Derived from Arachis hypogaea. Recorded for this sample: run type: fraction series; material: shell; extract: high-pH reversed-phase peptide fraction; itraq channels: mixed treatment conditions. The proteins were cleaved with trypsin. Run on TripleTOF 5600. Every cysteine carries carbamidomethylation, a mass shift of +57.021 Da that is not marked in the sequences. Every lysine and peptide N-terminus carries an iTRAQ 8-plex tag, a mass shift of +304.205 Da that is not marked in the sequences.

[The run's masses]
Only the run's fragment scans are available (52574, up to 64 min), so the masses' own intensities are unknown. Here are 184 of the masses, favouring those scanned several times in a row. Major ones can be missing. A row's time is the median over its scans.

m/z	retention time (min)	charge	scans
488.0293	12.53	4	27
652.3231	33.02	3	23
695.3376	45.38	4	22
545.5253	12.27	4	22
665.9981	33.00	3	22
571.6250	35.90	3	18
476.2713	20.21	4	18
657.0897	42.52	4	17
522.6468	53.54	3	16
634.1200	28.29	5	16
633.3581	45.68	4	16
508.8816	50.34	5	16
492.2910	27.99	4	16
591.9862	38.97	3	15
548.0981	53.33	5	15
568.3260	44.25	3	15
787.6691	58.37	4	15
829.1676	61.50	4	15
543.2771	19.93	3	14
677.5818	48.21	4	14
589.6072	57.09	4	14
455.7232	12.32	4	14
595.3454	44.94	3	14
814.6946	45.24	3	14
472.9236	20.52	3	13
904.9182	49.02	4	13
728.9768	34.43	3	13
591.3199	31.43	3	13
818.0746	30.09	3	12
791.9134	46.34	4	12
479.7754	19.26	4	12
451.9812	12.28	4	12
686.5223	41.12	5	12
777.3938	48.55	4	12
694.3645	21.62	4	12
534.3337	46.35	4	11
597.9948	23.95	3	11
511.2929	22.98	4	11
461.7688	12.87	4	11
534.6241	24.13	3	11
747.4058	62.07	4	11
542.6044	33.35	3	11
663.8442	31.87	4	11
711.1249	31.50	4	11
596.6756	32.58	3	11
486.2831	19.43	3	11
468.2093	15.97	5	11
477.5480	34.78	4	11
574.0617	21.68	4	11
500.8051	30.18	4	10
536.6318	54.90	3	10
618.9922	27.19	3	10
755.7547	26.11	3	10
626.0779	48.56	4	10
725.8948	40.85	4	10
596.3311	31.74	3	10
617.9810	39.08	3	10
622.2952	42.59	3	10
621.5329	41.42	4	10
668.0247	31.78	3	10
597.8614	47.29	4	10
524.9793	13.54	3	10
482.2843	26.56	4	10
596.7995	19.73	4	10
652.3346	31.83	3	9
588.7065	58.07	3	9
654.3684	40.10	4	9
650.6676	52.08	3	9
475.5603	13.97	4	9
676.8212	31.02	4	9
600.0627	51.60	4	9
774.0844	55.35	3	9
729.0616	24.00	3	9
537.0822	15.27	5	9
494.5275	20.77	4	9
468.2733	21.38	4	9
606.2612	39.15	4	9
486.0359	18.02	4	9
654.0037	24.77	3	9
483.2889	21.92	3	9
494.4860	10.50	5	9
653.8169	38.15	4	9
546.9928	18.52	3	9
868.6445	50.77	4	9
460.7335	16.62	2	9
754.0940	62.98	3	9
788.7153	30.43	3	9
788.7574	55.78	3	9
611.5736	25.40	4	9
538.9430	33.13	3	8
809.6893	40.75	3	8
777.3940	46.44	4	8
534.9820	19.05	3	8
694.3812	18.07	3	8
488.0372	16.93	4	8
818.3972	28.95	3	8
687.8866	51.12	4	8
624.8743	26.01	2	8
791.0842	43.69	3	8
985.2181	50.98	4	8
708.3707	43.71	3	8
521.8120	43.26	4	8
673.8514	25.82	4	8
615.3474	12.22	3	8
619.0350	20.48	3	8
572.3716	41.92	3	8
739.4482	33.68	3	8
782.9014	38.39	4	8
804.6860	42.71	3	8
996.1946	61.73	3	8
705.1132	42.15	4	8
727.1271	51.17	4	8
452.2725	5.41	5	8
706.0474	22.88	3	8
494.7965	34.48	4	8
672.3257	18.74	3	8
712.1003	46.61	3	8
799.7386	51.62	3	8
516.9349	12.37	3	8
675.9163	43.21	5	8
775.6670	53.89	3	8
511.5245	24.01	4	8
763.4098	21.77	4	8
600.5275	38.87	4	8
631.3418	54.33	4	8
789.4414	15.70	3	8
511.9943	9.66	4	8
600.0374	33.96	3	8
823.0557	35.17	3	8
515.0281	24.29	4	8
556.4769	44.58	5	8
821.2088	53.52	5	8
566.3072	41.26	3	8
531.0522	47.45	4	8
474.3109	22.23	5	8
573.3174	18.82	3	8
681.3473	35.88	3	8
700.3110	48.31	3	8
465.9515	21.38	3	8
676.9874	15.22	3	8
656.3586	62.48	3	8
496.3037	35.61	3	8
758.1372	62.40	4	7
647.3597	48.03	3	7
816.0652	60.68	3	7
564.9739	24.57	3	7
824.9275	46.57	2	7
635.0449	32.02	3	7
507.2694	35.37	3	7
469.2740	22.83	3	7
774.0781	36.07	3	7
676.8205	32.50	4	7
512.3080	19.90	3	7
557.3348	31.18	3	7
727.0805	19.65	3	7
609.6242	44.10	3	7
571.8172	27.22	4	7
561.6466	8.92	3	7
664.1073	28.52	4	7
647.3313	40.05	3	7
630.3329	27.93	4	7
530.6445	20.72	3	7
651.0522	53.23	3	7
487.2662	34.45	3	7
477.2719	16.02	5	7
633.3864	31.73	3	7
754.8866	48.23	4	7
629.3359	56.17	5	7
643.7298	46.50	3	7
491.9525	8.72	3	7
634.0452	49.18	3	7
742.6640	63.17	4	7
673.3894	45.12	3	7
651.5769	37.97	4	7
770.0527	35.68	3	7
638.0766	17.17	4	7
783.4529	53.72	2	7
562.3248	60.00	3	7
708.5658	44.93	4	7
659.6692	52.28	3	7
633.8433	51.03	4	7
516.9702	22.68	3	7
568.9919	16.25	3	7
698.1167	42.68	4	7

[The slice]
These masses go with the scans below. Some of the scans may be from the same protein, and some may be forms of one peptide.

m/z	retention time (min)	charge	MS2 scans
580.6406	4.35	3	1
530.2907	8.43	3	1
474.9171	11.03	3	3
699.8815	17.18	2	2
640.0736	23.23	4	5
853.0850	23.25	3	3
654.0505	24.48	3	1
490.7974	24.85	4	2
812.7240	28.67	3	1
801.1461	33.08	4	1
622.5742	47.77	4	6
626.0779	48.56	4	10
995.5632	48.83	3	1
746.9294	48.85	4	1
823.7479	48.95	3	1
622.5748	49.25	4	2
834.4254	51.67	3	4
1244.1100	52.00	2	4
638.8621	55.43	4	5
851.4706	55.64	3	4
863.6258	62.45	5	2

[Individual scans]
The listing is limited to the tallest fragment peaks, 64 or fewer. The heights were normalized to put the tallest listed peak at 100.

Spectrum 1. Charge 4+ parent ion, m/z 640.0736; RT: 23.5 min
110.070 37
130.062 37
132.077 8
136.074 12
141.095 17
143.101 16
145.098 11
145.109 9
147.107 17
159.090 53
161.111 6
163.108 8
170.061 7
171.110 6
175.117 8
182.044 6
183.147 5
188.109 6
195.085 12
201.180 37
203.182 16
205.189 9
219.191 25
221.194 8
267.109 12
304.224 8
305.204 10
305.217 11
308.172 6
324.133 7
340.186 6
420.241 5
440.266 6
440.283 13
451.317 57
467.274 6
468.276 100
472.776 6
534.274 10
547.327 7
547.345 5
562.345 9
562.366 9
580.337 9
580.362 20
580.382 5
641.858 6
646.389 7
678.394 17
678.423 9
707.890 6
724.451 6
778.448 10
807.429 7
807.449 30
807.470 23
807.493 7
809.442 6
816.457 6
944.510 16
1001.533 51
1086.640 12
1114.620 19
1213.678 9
Putative peptide: YPIEHGIVSNWDDM[+15.9949]EK [98%]
Peak assignments:
110.070: imm(H)
136.074: imm(Y)
159.090: imm(W)
195.085: internal HG
267.109: internal EH
308.172: internal HGI
340.186: internal PIE
440.283: a1+
451.317: y1+
468.276: b1+
547.327: b2-H2O+
562.345: y2-H2O+
580.362: y2+
641.858: b9-H2O++
678.423: b3+
707.890: b10++
807.449: b4+
944.510: b5+
1001.533: b6+
1114.620: b7+
1213.678: b8+

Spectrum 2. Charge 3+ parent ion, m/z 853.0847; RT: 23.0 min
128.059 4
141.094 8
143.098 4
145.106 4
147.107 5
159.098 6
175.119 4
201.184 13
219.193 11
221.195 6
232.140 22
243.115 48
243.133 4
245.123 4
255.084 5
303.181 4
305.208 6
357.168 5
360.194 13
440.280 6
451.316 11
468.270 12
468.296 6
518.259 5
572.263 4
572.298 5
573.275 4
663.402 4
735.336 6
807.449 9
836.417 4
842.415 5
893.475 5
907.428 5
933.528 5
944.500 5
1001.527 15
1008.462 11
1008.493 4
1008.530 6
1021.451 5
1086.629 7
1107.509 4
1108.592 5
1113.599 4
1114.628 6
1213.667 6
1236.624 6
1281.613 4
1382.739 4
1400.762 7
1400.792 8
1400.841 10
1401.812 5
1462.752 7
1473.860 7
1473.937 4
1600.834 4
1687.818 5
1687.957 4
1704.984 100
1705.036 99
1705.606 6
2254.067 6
Same neutral mass as scan 1, at another charge. The peaks in common include that scan's b1+, b4+, b5+, b6+, b7+, b8+ and y1+.
Putative peptide: YPIEHGIVSNWDDM[+15.9949]EK [90%]
Peak assignments:
305.208: whole tag
440.280: a1+
451.316: y1+
468.270: b1+
572.263: y6++
807.449: b4+
842.415: y4+
907.428: b13-NH3++
944.500: b5+
1001.527: b6+
1114.628: b7+
1213.667: b8+
1600.834: b11+

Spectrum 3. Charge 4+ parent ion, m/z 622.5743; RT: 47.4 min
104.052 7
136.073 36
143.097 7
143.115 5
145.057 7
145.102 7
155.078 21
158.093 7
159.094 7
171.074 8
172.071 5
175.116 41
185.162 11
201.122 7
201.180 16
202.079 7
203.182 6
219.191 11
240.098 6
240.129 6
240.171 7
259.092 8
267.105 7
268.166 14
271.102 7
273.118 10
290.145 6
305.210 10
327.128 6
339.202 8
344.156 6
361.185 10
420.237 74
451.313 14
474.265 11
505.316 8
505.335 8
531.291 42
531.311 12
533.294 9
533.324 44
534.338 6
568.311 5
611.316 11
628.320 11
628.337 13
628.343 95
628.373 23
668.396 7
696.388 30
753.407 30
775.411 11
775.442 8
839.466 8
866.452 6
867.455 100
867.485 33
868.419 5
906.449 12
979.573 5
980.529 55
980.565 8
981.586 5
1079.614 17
Putative peptide: DLYGNIVLSGGSTMFPGIADR [99%]
Peak assignments:
104.052: imm(M)
136.073: imm(Y)
158.093: y1-NH3+
172.071: internal GN
175.116: y1+
201.122: internal LS
268.166: internal PGI
273.118: y2-NH3+
290.145: y2+
339.202: internal PGIA
344.156: y3-NH3+
361.185: y3+
420.237: b1+
474.265: y4+
505.335: a2+
531.291: y5+
533.324: b2+
611.316: y6-NH3+
628.343: y6+
668.396: a3+
696.388: b3+
753.407: b4+
775.411: y7+
867.455: b5+
906.449: y8+
980.529: b6+
1079.614: b7+

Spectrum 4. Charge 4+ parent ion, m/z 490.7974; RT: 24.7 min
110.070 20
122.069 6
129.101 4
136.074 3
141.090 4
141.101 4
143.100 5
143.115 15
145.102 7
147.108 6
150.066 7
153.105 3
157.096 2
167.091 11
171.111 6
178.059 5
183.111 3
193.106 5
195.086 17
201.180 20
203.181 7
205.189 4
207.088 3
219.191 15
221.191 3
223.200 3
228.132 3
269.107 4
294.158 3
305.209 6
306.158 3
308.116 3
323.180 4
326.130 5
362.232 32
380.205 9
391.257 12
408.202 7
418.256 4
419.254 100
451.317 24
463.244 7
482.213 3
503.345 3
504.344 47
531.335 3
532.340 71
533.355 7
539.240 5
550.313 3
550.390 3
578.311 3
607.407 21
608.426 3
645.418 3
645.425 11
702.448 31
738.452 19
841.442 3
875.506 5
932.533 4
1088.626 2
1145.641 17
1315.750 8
Putative peptide: GGILGLGGVGHMGVK [99%]
Peak assignments:
110.070: imm(H)
129.101: internal GV-CO
157.096: internal GV
167.091: internal GH-CO
171.111: internal GI
195.086: internal GH
228.132: internal GLG
269.107: internal HM
294.158: internal VGH
326.130: internal GHM
362.232: b1+
391.257: a2+
419.254: b2+
451.317: y1+
504.344: a3+
532.340: b3+
533.355: y2-NH3+
550.390: y2+
607.407: y3+
645.425: b4+
702.448: b5+
738.452: y4+
875.506: y5+
932.533: y6+
1088.626: y8+
1145.641: y9+
1315.750: y11+

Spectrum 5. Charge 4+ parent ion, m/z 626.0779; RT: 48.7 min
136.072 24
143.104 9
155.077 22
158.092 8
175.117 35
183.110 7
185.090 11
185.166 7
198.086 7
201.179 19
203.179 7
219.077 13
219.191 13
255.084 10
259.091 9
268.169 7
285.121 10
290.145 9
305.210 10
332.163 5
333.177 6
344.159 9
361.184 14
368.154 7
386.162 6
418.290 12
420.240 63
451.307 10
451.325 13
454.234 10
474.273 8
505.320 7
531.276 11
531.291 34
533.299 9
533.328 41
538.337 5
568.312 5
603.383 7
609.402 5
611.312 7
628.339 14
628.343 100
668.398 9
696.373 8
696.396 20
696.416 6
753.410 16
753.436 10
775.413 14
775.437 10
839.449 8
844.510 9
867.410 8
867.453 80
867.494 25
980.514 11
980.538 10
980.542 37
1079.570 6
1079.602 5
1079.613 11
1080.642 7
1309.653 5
Putative peptide: DLYGNIVLSGGTTMFPGIADR [99%]
Peak assignments:
158.092: y1-NH3+
175.117: y1+
268.169: internal PGI
290.145: y2+
344.159: y3-NH3+
361.184: y3+
420.240: b1+
454.234: internal PGIAD
474.273: y4+
531.291: y5+
533.328: b2+
611.312: y6-NH3+
628.343: y6+
668.398: a3+
696.396: b3+
753.410: b4+
775.413: y7+
867.453: b5+
980.538: b6+
1079.602: b7+

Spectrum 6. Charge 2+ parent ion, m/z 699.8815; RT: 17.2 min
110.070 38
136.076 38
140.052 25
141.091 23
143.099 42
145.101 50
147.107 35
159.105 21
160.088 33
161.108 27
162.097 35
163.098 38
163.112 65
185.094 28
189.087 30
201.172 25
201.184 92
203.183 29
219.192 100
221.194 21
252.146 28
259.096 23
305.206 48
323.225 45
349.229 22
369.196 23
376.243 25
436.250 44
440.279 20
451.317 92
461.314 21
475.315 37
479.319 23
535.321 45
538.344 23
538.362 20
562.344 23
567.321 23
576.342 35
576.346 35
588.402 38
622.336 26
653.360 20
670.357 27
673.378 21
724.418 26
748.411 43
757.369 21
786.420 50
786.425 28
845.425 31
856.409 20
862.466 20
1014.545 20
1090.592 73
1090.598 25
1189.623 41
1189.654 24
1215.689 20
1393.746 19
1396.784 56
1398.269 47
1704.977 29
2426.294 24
Putative peptide: no reliable match

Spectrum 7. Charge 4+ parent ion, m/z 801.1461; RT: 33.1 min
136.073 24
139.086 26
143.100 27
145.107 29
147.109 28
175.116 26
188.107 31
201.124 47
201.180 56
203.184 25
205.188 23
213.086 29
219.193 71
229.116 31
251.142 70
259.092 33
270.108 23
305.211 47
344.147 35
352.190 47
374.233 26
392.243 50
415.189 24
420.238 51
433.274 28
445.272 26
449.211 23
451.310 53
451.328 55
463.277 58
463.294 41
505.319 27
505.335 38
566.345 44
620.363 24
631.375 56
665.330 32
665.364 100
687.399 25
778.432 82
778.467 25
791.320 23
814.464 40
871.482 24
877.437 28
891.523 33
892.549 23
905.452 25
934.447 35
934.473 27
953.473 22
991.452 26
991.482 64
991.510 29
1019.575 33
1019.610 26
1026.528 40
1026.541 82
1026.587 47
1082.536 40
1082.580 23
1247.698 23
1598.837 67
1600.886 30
Putative peptide: SLCPN[+0.9840]GGPGTTVANLDLTTPDTFDK with an M+1 precursor [50%]; or SLCPN[+0.9840]GGPGTTVAN[+0.9840]LDLTTPDTFDK [40%]
A deamidated peptide is hard to tell from a heavier isotope of the unmodified one.
Peak assignments, assuming the first:
270.108: internal PN[+0.9840]G
305.211: whole tag
392.243: b1+
451.310: y1+
505.335: b2+
566.345: y2+
665.364: b3+
814.464: y4+
877.437: b5+
934.473: b6+
991.482: b7+
1026.541: y6+

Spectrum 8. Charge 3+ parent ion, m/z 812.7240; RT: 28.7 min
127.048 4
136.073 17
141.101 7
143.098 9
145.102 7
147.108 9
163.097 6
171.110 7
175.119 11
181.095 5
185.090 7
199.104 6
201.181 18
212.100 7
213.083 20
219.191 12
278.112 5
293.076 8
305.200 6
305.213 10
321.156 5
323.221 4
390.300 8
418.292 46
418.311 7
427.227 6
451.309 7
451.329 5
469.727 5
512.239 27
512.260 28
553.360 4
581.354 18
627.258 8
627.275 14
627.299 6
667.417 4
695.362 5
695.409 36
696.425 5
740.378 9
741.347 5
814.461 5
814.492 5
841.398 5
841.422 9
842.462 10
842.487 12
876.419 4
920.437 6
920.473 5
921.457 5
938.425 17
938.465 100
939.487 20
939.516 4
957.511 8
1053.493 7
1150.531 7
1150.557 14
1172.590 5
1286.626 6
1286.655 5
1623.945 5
Putative peptide: LYNFN[+0.9840]GTGNPDPTLDSSYR [95%]
Peak assignments:
136.073: imm(Y)
175.119: y1+
212.100: internal NP
278.112: internal YN
305.213: whole tag
321.156: y2-NH3+
390.300: a1+
418.292: b1+
469.727: y8++
512.239: y4+
553.360: a2+
581.354: b2+
627.275: y5+
667.417: a3+
695.409: b3+
841.398: y7+
842.462: b4+
920.437: y8-H2O+
938.465: y8+
939.487: b5-H2O+
957.511: b5+
1053.493: y9+
1150.531: y10+
1172.590: b8+
1286.626: b9+

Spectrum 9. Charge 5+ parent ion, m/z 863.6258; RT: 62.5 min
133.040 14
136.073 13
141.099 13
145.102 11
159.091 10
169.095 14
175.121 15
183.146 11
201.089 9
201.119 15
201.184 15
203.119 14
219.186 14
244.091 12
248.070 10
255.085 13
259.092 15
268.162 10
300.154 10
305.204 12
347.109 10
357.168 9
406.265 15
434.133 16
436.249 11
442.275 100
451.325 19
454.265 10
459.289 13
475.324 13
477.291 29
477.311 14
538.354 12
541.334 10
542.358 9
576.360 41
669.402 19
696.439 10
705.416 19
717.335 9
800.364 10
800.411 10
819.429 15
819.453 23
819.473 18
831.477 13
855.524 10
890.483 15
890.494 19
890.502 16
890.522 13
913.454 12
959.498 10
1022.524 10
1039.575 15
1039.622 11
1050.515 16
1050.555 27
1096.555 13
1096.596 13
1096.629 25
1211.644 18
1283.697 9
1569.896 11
Putative peptide: TAVENACPAVVSCADIVALAAEVSSELAN[+0.9840]GPSWQVPLGR [75%]; or TAVENACPAVVSCADIVALAAEVSSELANGPSWQVPLGR with an M+1 precursor [15%]
A deamidated peptide is hard to tell from a heavier isotope of the unmodified one.
Peak assignments, assuming the first:
159.091: imm(W)
175.121: y1+
406.265: b1+
434.133: internal SCAD
442.275: y4+
454.265: internal PAVVS
459.289: b2-H2O+
477.291: b2+
576.360: b3+
669.402: y6+
705.416: b4+
819.453: b5+
890.494: b6+
1022.524: y9-NH3+
1039.575: y9+
1050.515: b7+
1096.596: y10+

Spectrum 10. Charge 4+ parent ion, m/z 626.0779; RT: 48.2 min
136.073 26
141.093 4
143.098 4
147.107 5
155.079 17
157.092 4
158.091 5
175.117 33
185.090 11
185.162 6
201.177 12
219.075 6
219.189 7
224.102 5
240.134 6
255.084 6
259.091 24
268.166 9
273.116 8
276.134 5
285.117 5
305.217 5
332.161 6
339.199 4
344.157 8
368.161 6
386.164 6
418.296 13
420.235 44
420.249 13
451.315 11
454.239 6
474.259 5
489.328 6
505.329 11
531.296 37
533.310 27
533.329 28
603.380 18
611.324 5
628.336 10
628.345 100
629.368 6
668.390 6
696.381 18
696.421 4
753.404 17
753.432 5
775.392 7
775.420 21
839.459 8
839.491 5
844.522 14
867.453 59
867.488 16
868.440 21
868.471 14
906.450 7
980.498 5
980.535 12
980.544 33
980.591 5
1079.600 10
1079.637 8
Same precursor as scan 5 and at about the same time. Recurring here: scan 5's b4+, b5+, b6+, b7+, y1+, y5+, y6+ and y7+.
Putative peptide: DLYGNIVLSGGTTMFPGIADR [99%]
Peak assignments:
136.073: imm(Y)
158.091: y1-NH3+
175.117: y1+
268.166: internal PGI
273.116: y2-NH3+
344.157: y3-NH3+
420.235: b1+
474.259: y4+
505.329: a2+
531.296: y5+
533.329: b2+
611.324: y6-NH3+
628.345: y6+
668.390: a3+
696.381: b3+
753.404: b4+
775.420: y7+
839.459: a5+
867.453: b5+
906.450: y8+
980.535: b6+
1079.600: b7+

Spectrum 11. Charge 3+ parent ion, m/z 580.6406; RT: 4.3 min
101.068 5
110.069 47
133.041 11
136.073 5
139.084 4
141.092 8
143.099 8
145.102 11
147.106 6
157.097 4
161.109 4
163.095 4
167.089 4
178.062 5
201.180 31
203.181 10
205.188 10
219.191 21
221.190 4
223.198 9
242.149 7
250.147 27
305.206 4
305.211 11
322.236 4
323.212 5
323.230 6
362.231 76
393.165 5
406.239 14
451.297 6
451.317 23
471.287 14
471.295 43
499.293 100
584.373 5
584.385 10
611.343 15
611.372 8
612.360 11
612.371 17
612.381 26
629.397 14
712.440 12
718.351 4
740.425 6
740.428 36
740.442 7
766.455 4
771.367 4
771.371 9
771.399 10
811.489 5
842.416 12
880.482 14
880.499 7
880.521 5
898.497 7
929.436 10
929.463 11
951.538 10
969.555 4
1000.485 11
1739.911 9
Putative peptide: GHLQASACCK [99%]
Peak assignments:
110.069: imm(H)
242.149: internal LQ
250.147: b2++
305.211: whole tag
362.231: b1+
406.239: b5++
451.317: y1+
471.295: a2+
499.293: b2+
584.385: a3+
611.343: y2+
612.381: b3+
712.440: a4+
740.442: b4+
771.371: y3+
842.416: y4+
880.499: b6-H2O+
898.497: b6+
929.436: y5+
951.538: b7-H2O+
969.555: b7+
1000.485: y6+
1739.911: parent+

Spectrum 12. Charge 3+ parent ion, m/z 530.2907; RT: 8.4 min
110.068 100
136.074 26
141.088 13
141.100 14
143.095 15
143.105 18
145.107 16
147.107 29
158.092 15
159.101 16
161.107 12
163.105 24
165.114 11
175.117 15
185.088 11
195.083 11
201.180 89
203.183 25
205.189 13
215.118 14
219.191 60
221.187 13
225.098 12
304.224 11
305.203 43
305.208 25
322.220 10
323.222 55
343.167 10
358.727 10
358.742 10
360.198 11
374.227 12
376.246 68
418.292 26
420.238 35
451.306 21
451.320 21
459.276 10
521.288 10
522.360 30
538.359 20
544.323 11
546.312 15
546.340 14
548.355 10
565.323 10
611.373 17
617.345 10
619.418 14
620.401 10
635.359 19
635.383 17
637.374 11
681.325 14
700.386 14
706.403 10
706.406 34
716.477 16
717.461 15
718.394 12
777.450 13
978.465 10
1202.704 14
Putative peptide: DTCPTVHSIVR [60%]
Peak assignments:
158.092: y1-NH3+
175.117: y1+
420.238: b1+
521.288: b2+
611.373: y5+
681.325: b3+

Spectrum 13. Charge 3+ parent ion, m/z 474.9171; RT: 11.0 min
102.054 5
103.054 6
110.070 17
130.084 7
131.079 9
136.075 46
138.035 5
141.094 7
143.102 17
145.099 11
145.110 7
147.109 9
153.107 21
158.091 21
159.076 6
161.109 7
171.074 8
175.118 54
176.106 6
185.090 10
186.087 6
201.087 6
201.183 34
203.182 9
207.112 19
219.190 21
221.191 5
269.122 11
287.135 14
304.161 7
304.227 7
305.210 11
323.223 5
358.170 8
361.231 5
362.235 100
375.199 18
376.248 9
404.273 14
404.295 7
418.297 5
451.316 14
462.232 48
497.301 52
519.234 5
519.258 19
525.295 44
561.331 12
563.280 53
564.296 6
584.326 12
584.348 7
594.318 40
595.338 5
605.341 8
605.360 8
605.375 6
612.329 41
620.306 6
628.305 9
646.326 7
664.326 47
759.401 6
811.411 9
Putative peptide: GYSFTTSAER [99%]
Peak assignments:
102.054: imm(E)
136.075: imm(Y)
158.091: y1-NH3+
159.076: internal SA
175.118: y1+
201.087: internal AE
287.135: y2-NH3+
304.161: y2+
358.170: y3-NH3+
362.235: b1+
375.199: y3+
462.232: y4+
497.301: a2+
525.295: b2+
563.280: y5+
594.318: b3-H2O+
612.329: b3+
664.326: y6+
759.401: b4+

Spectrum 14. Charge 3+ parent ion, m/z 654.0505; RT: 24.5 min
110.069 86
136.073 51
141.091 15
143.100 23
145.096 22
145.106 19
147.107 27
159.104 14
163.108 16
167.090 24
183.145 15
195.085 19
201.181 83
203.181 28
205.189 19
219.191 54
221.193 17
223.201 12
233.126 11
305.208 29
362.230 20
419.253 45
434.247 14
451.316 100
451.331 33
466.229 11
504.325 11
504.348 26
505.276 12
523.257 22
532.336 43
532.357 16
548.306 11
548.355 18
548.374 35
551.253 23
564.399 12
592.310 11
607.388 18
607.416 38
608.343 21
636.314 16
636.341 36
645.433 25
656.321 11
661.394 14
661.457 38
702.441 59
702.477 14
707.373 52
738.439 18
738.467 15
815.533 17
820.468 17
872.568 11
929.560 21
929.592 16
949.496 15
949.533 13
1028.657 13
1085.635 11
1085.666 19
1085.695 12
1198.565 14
The same neutral mass as scan 4, at another charge and at about the same time. Recurring here: that scan's b1+, b2+, b3+, b4+, b5+, y1+, y3+ and y4+.
Putative peptide: GGILGLGGVGHMGVK [99%]
Peak assignments:
110.069: imm(H)
362.230: b1+
419.253: b2+
451.316: y1+
504.348: a3+
532.336: b3+
607.416: y3+
645.433: b4+
702.441: b5+
738.439: y4+
815.533: b6+
872.568: b7+
929.560: b8+
1028.657: b9+
1085.666: b10+

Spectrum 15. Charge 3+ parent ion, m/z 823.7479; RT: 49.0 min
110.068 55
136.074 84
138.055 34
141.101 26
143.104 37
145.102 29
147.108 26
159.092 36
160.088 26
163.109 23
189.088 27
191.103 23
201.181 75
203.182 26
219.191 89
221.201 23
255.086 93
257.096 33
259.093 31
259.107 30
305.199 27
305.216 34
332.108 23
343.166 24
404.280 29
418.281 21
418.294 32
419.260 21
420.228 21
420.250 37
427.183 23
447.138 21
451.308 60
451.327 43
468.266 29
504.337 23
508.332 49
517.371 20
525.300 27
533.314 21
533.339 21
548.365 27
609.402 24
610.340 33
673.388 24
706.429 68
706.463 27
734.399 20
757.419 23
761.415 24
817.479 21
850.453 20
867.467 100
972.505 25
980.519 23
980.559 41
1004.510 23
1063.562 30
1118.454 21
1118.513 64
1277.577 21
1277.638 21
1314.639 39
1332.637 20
Putative peptide: DLYGNIVLSGGSTMFPGIAD[-18.0106]R [25%]
Peak assignments:
136.074: imm(Y)
343.166: y3+
420.228: b1+
533.314: b2+
980.519: b6+
1277.577: y13+

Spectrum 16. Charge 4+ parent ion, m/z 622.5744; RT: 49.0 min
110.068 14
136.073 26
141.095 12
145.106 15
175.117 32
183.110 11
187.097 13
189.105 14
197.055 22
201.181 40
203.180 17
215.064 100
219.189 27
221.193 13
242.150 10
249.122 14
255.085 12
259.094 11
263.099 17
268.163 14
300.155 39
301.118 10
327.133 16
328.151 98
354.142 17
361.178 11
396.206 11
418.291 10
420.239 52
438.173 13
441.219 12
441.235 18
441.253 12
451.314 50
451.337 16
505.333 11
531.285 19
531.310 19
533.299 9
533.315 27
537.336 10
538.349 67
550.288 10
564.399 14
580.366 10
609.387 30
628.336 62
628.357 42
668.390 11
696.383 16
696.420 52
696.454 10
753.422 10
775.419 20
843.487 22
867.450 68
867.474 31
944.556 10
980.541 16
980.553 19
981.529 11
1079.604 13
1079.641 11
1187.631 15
The same precursor as scan 3, but 2 min later. Recurring here: that scan's b5+, b6+, b7+, y1+, y3+, y5+, y6+ and y7+.
Putative peptide: DLYGNIVLSGGSTMFPGIADR [99%]
Peak assignments:
136.073: imm(Y)
175.117: y1+
242.150: internal GIA
268.163: internal PGI
300.155: internal IAD
361.178: y3+
420.239: b1+
505.333: a2+
531.285: y5+
533.315: b2+
628.336: y6+
668.390: a3+
696.383: b3+
753.422: b4+
775.419: y7+
867.450: b5+
980.541: b6+
1079.604: b7+

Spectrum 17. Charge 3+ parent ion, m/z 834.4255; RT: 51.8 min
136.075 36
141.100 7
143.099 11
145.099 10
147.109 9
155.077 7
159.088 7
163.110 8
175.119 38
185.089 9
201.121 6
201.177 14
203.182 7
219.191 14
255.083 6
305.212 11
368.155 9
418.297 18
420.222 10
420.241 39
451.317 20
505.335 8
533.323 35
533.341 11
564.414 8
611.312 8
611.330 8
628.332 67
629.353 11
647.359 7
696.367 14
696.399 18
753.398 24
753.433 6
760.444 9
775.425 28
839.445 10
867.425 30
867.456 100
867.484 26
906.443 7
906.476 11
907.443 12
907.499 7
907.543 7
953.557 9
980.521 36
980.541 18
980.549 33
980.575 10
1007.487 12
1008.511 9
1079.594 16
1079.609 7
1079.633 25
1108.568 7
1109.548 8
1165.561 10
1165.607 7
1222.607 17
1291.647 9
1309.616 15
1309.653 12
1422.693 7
The same neutral mass as scan 5, in a different charge state, but 3 min later. Recurring here: that scan's b3+, b4+, b5+, b6+, b7+, y1+, y6+ and y7+.
Putative peptide: DLYGNIVLSGGTTMFPGIADR [99%]
Peak assignments:
136.075: imm(Y)
175.119: y1+
305.212: whole tag
420.241: b1+
505.335: a2+
533.323: b2+
611.312: y6-NH3+
628.332: y6+
696.399: b3+
753.398: b4+
775.425: y7+
867.456: b5+
906.443: y8+
980.541: b6+
1007.487: y9+
1079.609: b7+
1108.568: y10+
1165.561: y11+
1222.607: y12+
1309.616: y13+
1422.693: y14+

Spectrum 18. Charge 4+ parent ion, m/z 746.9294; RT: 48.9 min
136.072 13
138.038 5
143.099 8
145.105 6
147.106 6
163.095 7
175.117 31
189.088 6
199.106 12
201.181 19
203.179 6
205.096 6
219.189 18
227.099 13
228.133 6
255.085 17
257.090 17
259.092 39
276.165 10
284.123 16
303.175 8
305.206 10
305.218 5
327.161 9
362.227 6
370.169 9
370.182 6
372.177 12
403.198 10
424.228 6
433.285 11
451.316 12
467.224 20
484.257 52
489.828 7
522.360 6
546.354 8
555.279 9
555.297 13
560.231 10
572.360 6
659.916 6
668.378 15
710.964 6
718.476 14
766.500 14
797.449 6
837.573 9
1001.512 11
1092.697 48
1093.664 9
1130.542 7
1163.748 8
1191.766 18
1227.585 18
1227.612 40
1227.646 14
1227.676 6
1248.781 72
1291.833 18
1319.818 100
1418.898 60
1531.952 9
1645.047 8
Putative peptide: KGALNVGAVLILPEGFELAPPDR [99%]
Peak assignments:
175.117: y1+
205.096: internal GF
228.133: internal LN
284.123: internal PEG
370.169: y3-NH3+
433.285: b3++
467.224: y4-NH3+
484.257: y4+
489.828: b4++
555.297: y5+
560.231: internal PEGFE
668.378: y6+
766.500: b10++
837.573: a3+
1001.512: y9+
1092.697: b5+
1130.542: y10+
1191.766: b6+
1227.612: y11+
1248.781: b7+
1291.833: a8+
1319.818: b8+
1418.898: b9+
1531.952: b10+
1645.047: b11+

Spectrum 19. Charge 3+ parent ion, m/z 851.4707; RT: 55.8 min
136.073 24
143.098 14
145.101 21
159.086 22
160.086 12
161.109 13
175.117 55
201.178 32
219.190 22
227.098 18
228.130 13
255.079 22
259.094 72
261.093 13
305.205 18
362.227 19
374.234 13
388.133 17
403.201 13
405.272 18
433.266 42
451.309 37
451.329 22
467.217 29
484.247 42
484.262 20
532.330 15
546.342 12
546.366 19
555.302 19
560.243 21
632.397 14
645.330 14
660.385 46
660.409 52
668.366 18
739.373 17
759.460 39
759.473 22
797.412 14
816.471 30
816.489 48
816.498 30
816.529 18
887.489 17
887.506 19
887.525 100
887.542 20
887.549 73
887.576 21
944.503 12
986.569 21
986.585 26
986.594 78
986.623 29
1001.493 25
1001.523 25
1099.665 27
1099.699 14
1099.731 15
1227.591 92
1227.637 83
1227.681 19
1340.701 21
Relative to scan 18, the neutral mass is about 432.30 Da lighter. The peaks in common include that scan's y1+, y4+, y6+, y9+ and y11+. Moved by the same mass: scan 18's b5+ to 660.409 (b4+ here), b6+ to 759.460 (b5+ here), b7+ to 816.489 (b6+ here), b8+ to 887.525 (b7+ here), b9+ to 986.594 (b8+ here).
Putative peptide: GALNVGAVLILPEGFELAPPDR [99%]
Peak assignments:
175.117: y1+
228.130: internal LN
362.227: b1+
405.272: a2+
433.266: b2+
467.217: y4-NH3+
484.247: y4+
546.342: b3+
632.397: a4+
660.409: b4+
668.366: y6+
759.460: b5+
797.412: y7+
816.489: b6+
887.525: b7+
986.594: b8+
1001.493: y9+
1099.665: b9+
1227.591: y11+
1340.701: y12+

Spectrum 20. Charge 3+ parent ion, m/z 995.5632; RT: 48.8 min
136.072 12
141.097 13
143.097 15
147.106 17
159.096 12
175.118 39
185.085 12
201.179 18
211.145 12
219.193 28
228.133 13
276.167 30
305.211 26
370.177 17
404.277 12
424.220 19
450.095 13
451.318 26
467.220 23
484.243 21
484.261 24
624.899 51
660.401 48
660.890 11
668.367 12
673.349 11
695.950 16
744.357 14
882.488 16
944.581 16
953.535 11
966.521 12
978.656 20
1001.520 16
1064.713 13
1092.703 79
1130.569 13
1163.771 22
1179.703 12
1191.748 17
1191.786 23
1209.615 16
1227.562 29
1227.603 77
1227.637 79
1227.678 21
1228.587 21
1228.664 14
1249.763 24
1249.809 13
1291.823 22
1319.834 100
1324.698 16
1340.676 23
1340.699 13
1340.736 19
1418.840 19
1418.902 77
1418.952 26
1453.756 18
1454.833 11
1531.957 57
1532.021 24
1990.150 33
The same neutral mass as scan 18, in a different charge state and at about the same time. Shared peaks include scan 18's b6+, b8+, b9+, b10+, y1+, y6+, y9+ and y11+.
Putative peptide: KGALNVGAVLILPEGFELAPPDR [99%]
Peak assignments:
175.118: y1+
211.145: internal LP
228.133: internal LN
305.211: whole tag
370.177: y3-NH3+
467.220: y4-NH3+
484.243: y4+
624.899: b7++
668.367: y6+
978.656: b4+
1001.520: y9+
1092.703: b5+
1130.569: y10+
1163.771: a6+
1191.748: b6+
1227.603: y11+
1291.823: a8+
1319.834: b8+
1340.676: y12+
1418.902: b9+
1453.756: y13+
1531.957: b10+

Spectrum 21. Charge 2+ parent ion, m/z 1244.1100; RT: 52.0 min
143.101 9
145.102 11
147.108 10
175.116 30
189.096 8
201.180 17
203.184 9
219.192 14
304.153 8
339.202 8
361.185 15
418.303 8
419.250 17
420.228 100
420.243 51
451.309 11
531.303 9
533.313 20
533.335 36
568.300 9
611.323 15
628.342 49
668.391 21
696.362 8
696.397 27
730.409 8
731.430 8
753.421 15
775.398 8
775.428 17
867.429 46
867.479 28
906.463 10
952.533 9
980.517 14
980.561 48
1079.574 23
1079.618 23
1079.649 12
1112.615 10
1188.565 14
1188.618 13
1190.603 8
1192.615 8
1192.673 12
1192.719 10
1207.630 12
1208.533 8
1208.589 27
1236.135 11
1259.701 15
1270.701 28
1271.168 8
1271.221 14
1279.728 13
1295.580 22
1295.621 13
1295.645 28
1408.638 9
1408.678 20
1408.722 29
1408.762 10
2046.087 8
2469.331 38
Same neutral mass as scan 3, in a different charge state, but 5 min later. Shared peaks include that scan's b4+, b6+, b7+, y1+, y3+, y6+, y7+ and y8+.
Putative peptide: DLYGNIVLSGGSTMFPGIADR [99%]
Peak assignments:
175.116: y1+
361.185: y3+
420.243: b1+
533.335: b2+
611.323: y6-NH3+
628.342: y6+
668.391: a3+
696.397: b3+
753.421: b4+
775.398: y7+
906.463: y8+
980.517: b6+
1079.618: b7+
1192.673: b8+
1208.589: y12+
1279.728: b9+
1295.621: y13+
1408.678: y14+

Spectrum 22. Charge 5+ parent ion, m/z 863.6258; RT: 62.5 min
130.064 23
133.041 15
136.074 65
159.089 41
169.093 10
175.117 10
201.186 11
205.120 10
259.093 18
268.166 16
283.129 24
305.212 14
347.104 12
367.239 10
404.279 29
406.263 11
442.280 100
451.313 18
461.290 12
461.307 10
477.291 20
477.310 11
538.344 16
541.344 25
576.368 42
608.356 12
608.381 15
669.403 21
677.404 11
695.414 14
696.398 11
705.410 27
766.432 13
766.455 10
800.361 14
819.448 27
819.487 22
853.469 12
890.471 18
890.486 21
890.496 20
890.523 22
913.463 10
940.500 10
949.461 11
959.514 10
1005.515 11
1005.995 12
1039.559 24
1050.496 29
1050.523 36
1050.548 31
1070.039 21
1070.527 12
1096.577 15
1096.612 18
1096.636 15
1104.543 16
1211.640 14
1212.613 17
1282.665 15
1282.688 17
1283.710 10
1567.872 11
Putative peptide: TAVENACPAVVSCADIVALAAEVSSELAN[+0.9840]GPSWQVPLGR [90%]
Peak assignments:
159.089: imm(W)
175.117: y1+
268.166: internal PAV
305.212: whole tag
347.104: internal CAD
406.263: b1+
442.280: y4+
477.291: b2+
541.344: y5+
576.368: b3+
669.403: y6+
705.410: b4+
819.448: b5+
890.471: y17-H2O++
890.486: b6+
1039.559: y9+
1050.523: b7+
1096.577: y10+
1211.640: y11+
1282.665: y12+

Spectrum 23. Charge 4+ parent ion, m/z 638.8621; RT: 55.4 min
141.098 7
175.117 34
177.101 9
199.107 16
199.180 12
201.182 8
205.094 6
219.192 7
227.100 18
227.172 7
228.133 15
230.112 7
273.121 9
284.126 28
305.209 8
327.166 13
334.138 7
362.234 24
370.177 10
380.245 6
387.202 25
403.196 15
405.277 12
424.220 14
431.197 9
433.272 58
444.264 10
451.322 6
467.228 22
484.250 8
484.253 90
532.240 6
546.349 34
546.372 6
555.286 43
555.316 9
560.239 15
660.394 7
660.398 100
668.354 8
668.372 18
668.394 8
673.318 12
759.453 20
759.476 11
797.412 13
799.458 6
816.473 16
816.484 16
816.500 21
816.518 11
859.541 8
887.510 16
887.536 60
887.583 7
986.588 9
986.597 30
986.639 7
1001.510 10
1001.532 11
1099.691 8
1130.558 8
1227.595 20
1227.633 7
Same neutral mass as scan 19, in a different charge state and at about the same time. Shared peaks include that scan's b7+, b8+, y1+, y4+, y6+, y7+, y9+ and y11+.
Putative peptide: GALNVGAVLILPEGFELAPPDR [99%]
Peak assignments:
175.117: y1+
228.133: internal LN
273.121: y2-NH3+
284.126: internal PEG
334.138: internal EGF
362.234: b1+
370.177: y3-NH3+
387.202: y3+
405.277: a2+
433.272: b2+
467.228: y4-NH3+
484.253: y4+
546.349: b3+
555.286: y5+
560.239: internal PEGFE
660.398: b4+
668.372: y6+
673.318: internal PEGFEL
759.476: b5+
797.412: y7+
799.458: b6-NH3+
816.484: b6+
887.536: b7+
986.597: b8+
1001.510: y9+
1099.691: b9+
1130.558: y10+
1227.595: y11+

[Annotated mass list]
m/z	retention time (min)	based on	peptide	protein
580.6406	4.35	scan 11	GHLQASACCK	Fibronectin type III-like domain-containing protein (A0A445BTM1)
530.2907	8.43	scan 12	DTCPTVHSIVR (uncertain)	peroxidase (A0A445DIV1), if the peptide is right
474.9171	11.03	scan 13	GYSFTTSAER	Actin (A0A445CL48)
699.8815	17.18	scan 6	unknown	-
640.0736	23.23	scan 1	YPIEHGIVSNWDDM[+15.9949]EK	Actin (A0A445CL48)
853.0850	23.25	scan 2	YPIEHGIVSNWDDM[+15.9949]EK	Actin (A0A445CL48)
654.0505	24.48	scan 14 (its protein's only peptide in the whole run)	GGILGLGGVGHMGVK	Putative cinnamyl alcohol dehydrogenase (A0A444XVB0) (rests on one peptide)
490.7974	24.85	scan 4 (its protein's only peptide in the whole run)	GGILGLGGVGHMGVK	Putative cinnamyl alcohol dehydrogenase (A0A444XVB0) (rests on one peptide)
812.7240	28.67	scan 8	LYNFN[+0.9840]GTGNPDPTLDSSYR	peroxidase (A0A445DIV1)
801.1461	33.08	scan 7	SLCPN[+0.9840]GGPGTTVANLDLTTPDTFDK with an M+1 precursor (uncertain)	peroxidase (A0A445DIV1)
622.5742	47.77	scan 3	DLYGNIVLSGGSTMFPGIADR	Actin (A0A445CL48)
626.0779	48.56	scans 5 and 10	DLYGNIVLSGGTTMFPGIADR	a variant or close relative of Actin (A0A445CL48)
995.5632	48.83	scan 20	KGALNVGAVLILPEGFELAPPDR	petA
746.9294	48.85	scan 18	KGALNVGAVLILPEGFELAPPDR	petA
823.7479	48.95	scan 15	DLYGNIVLSGGSTMFPGIAD[-18.0106]R (only a guess)	Actin (A0A445CL48), if the peptide is right
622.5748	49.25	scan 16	DLYGNIVLSGGSTMFPGIADR	Actin (A0A445CL48)
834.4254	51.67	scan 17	DLYGNIVLSGGTTMFPGIADR	a variant or close relative of Actin (A0A445CL48)
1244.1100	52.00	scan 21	DLYGNIVLSGGSTMFPGIADR	Actin (A0A445CL48)
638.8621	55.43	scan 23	GALNVGAVLILPEGFELAPPDR	petA
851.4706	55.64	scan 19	GALNVGAVLILPEGFELAPPDR	petA
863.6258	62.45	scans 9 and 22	TAVENACPAVVSCADIVALAAEVSSELAN[+0.9840]GPSWQVPLGR	peroxidase (A0A445DIV1)

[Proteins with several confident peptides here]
- Scans 1, 2, 3, 5, 10, 13, 16, 17 and 21: 4 peptides of Actin (Ahy_A06g026636, A0A445CL48) or of its close relatives. Scan 15 may belong here too.
- Scans 7, 8, 9 and 22: 3 peptides of peroxidase (Ahy_A04g020868, A0A445DIV1). These scans cover residues 233-257, 576-594 and 756-794 of its 1189 residues. Scan 12 may belong here too.
- Scans 18, 19, 20 and 23: 2 peptides of Cytochrome f (petA, A0A191UJ85). These scans cover residues 101-123 of its 320 residues.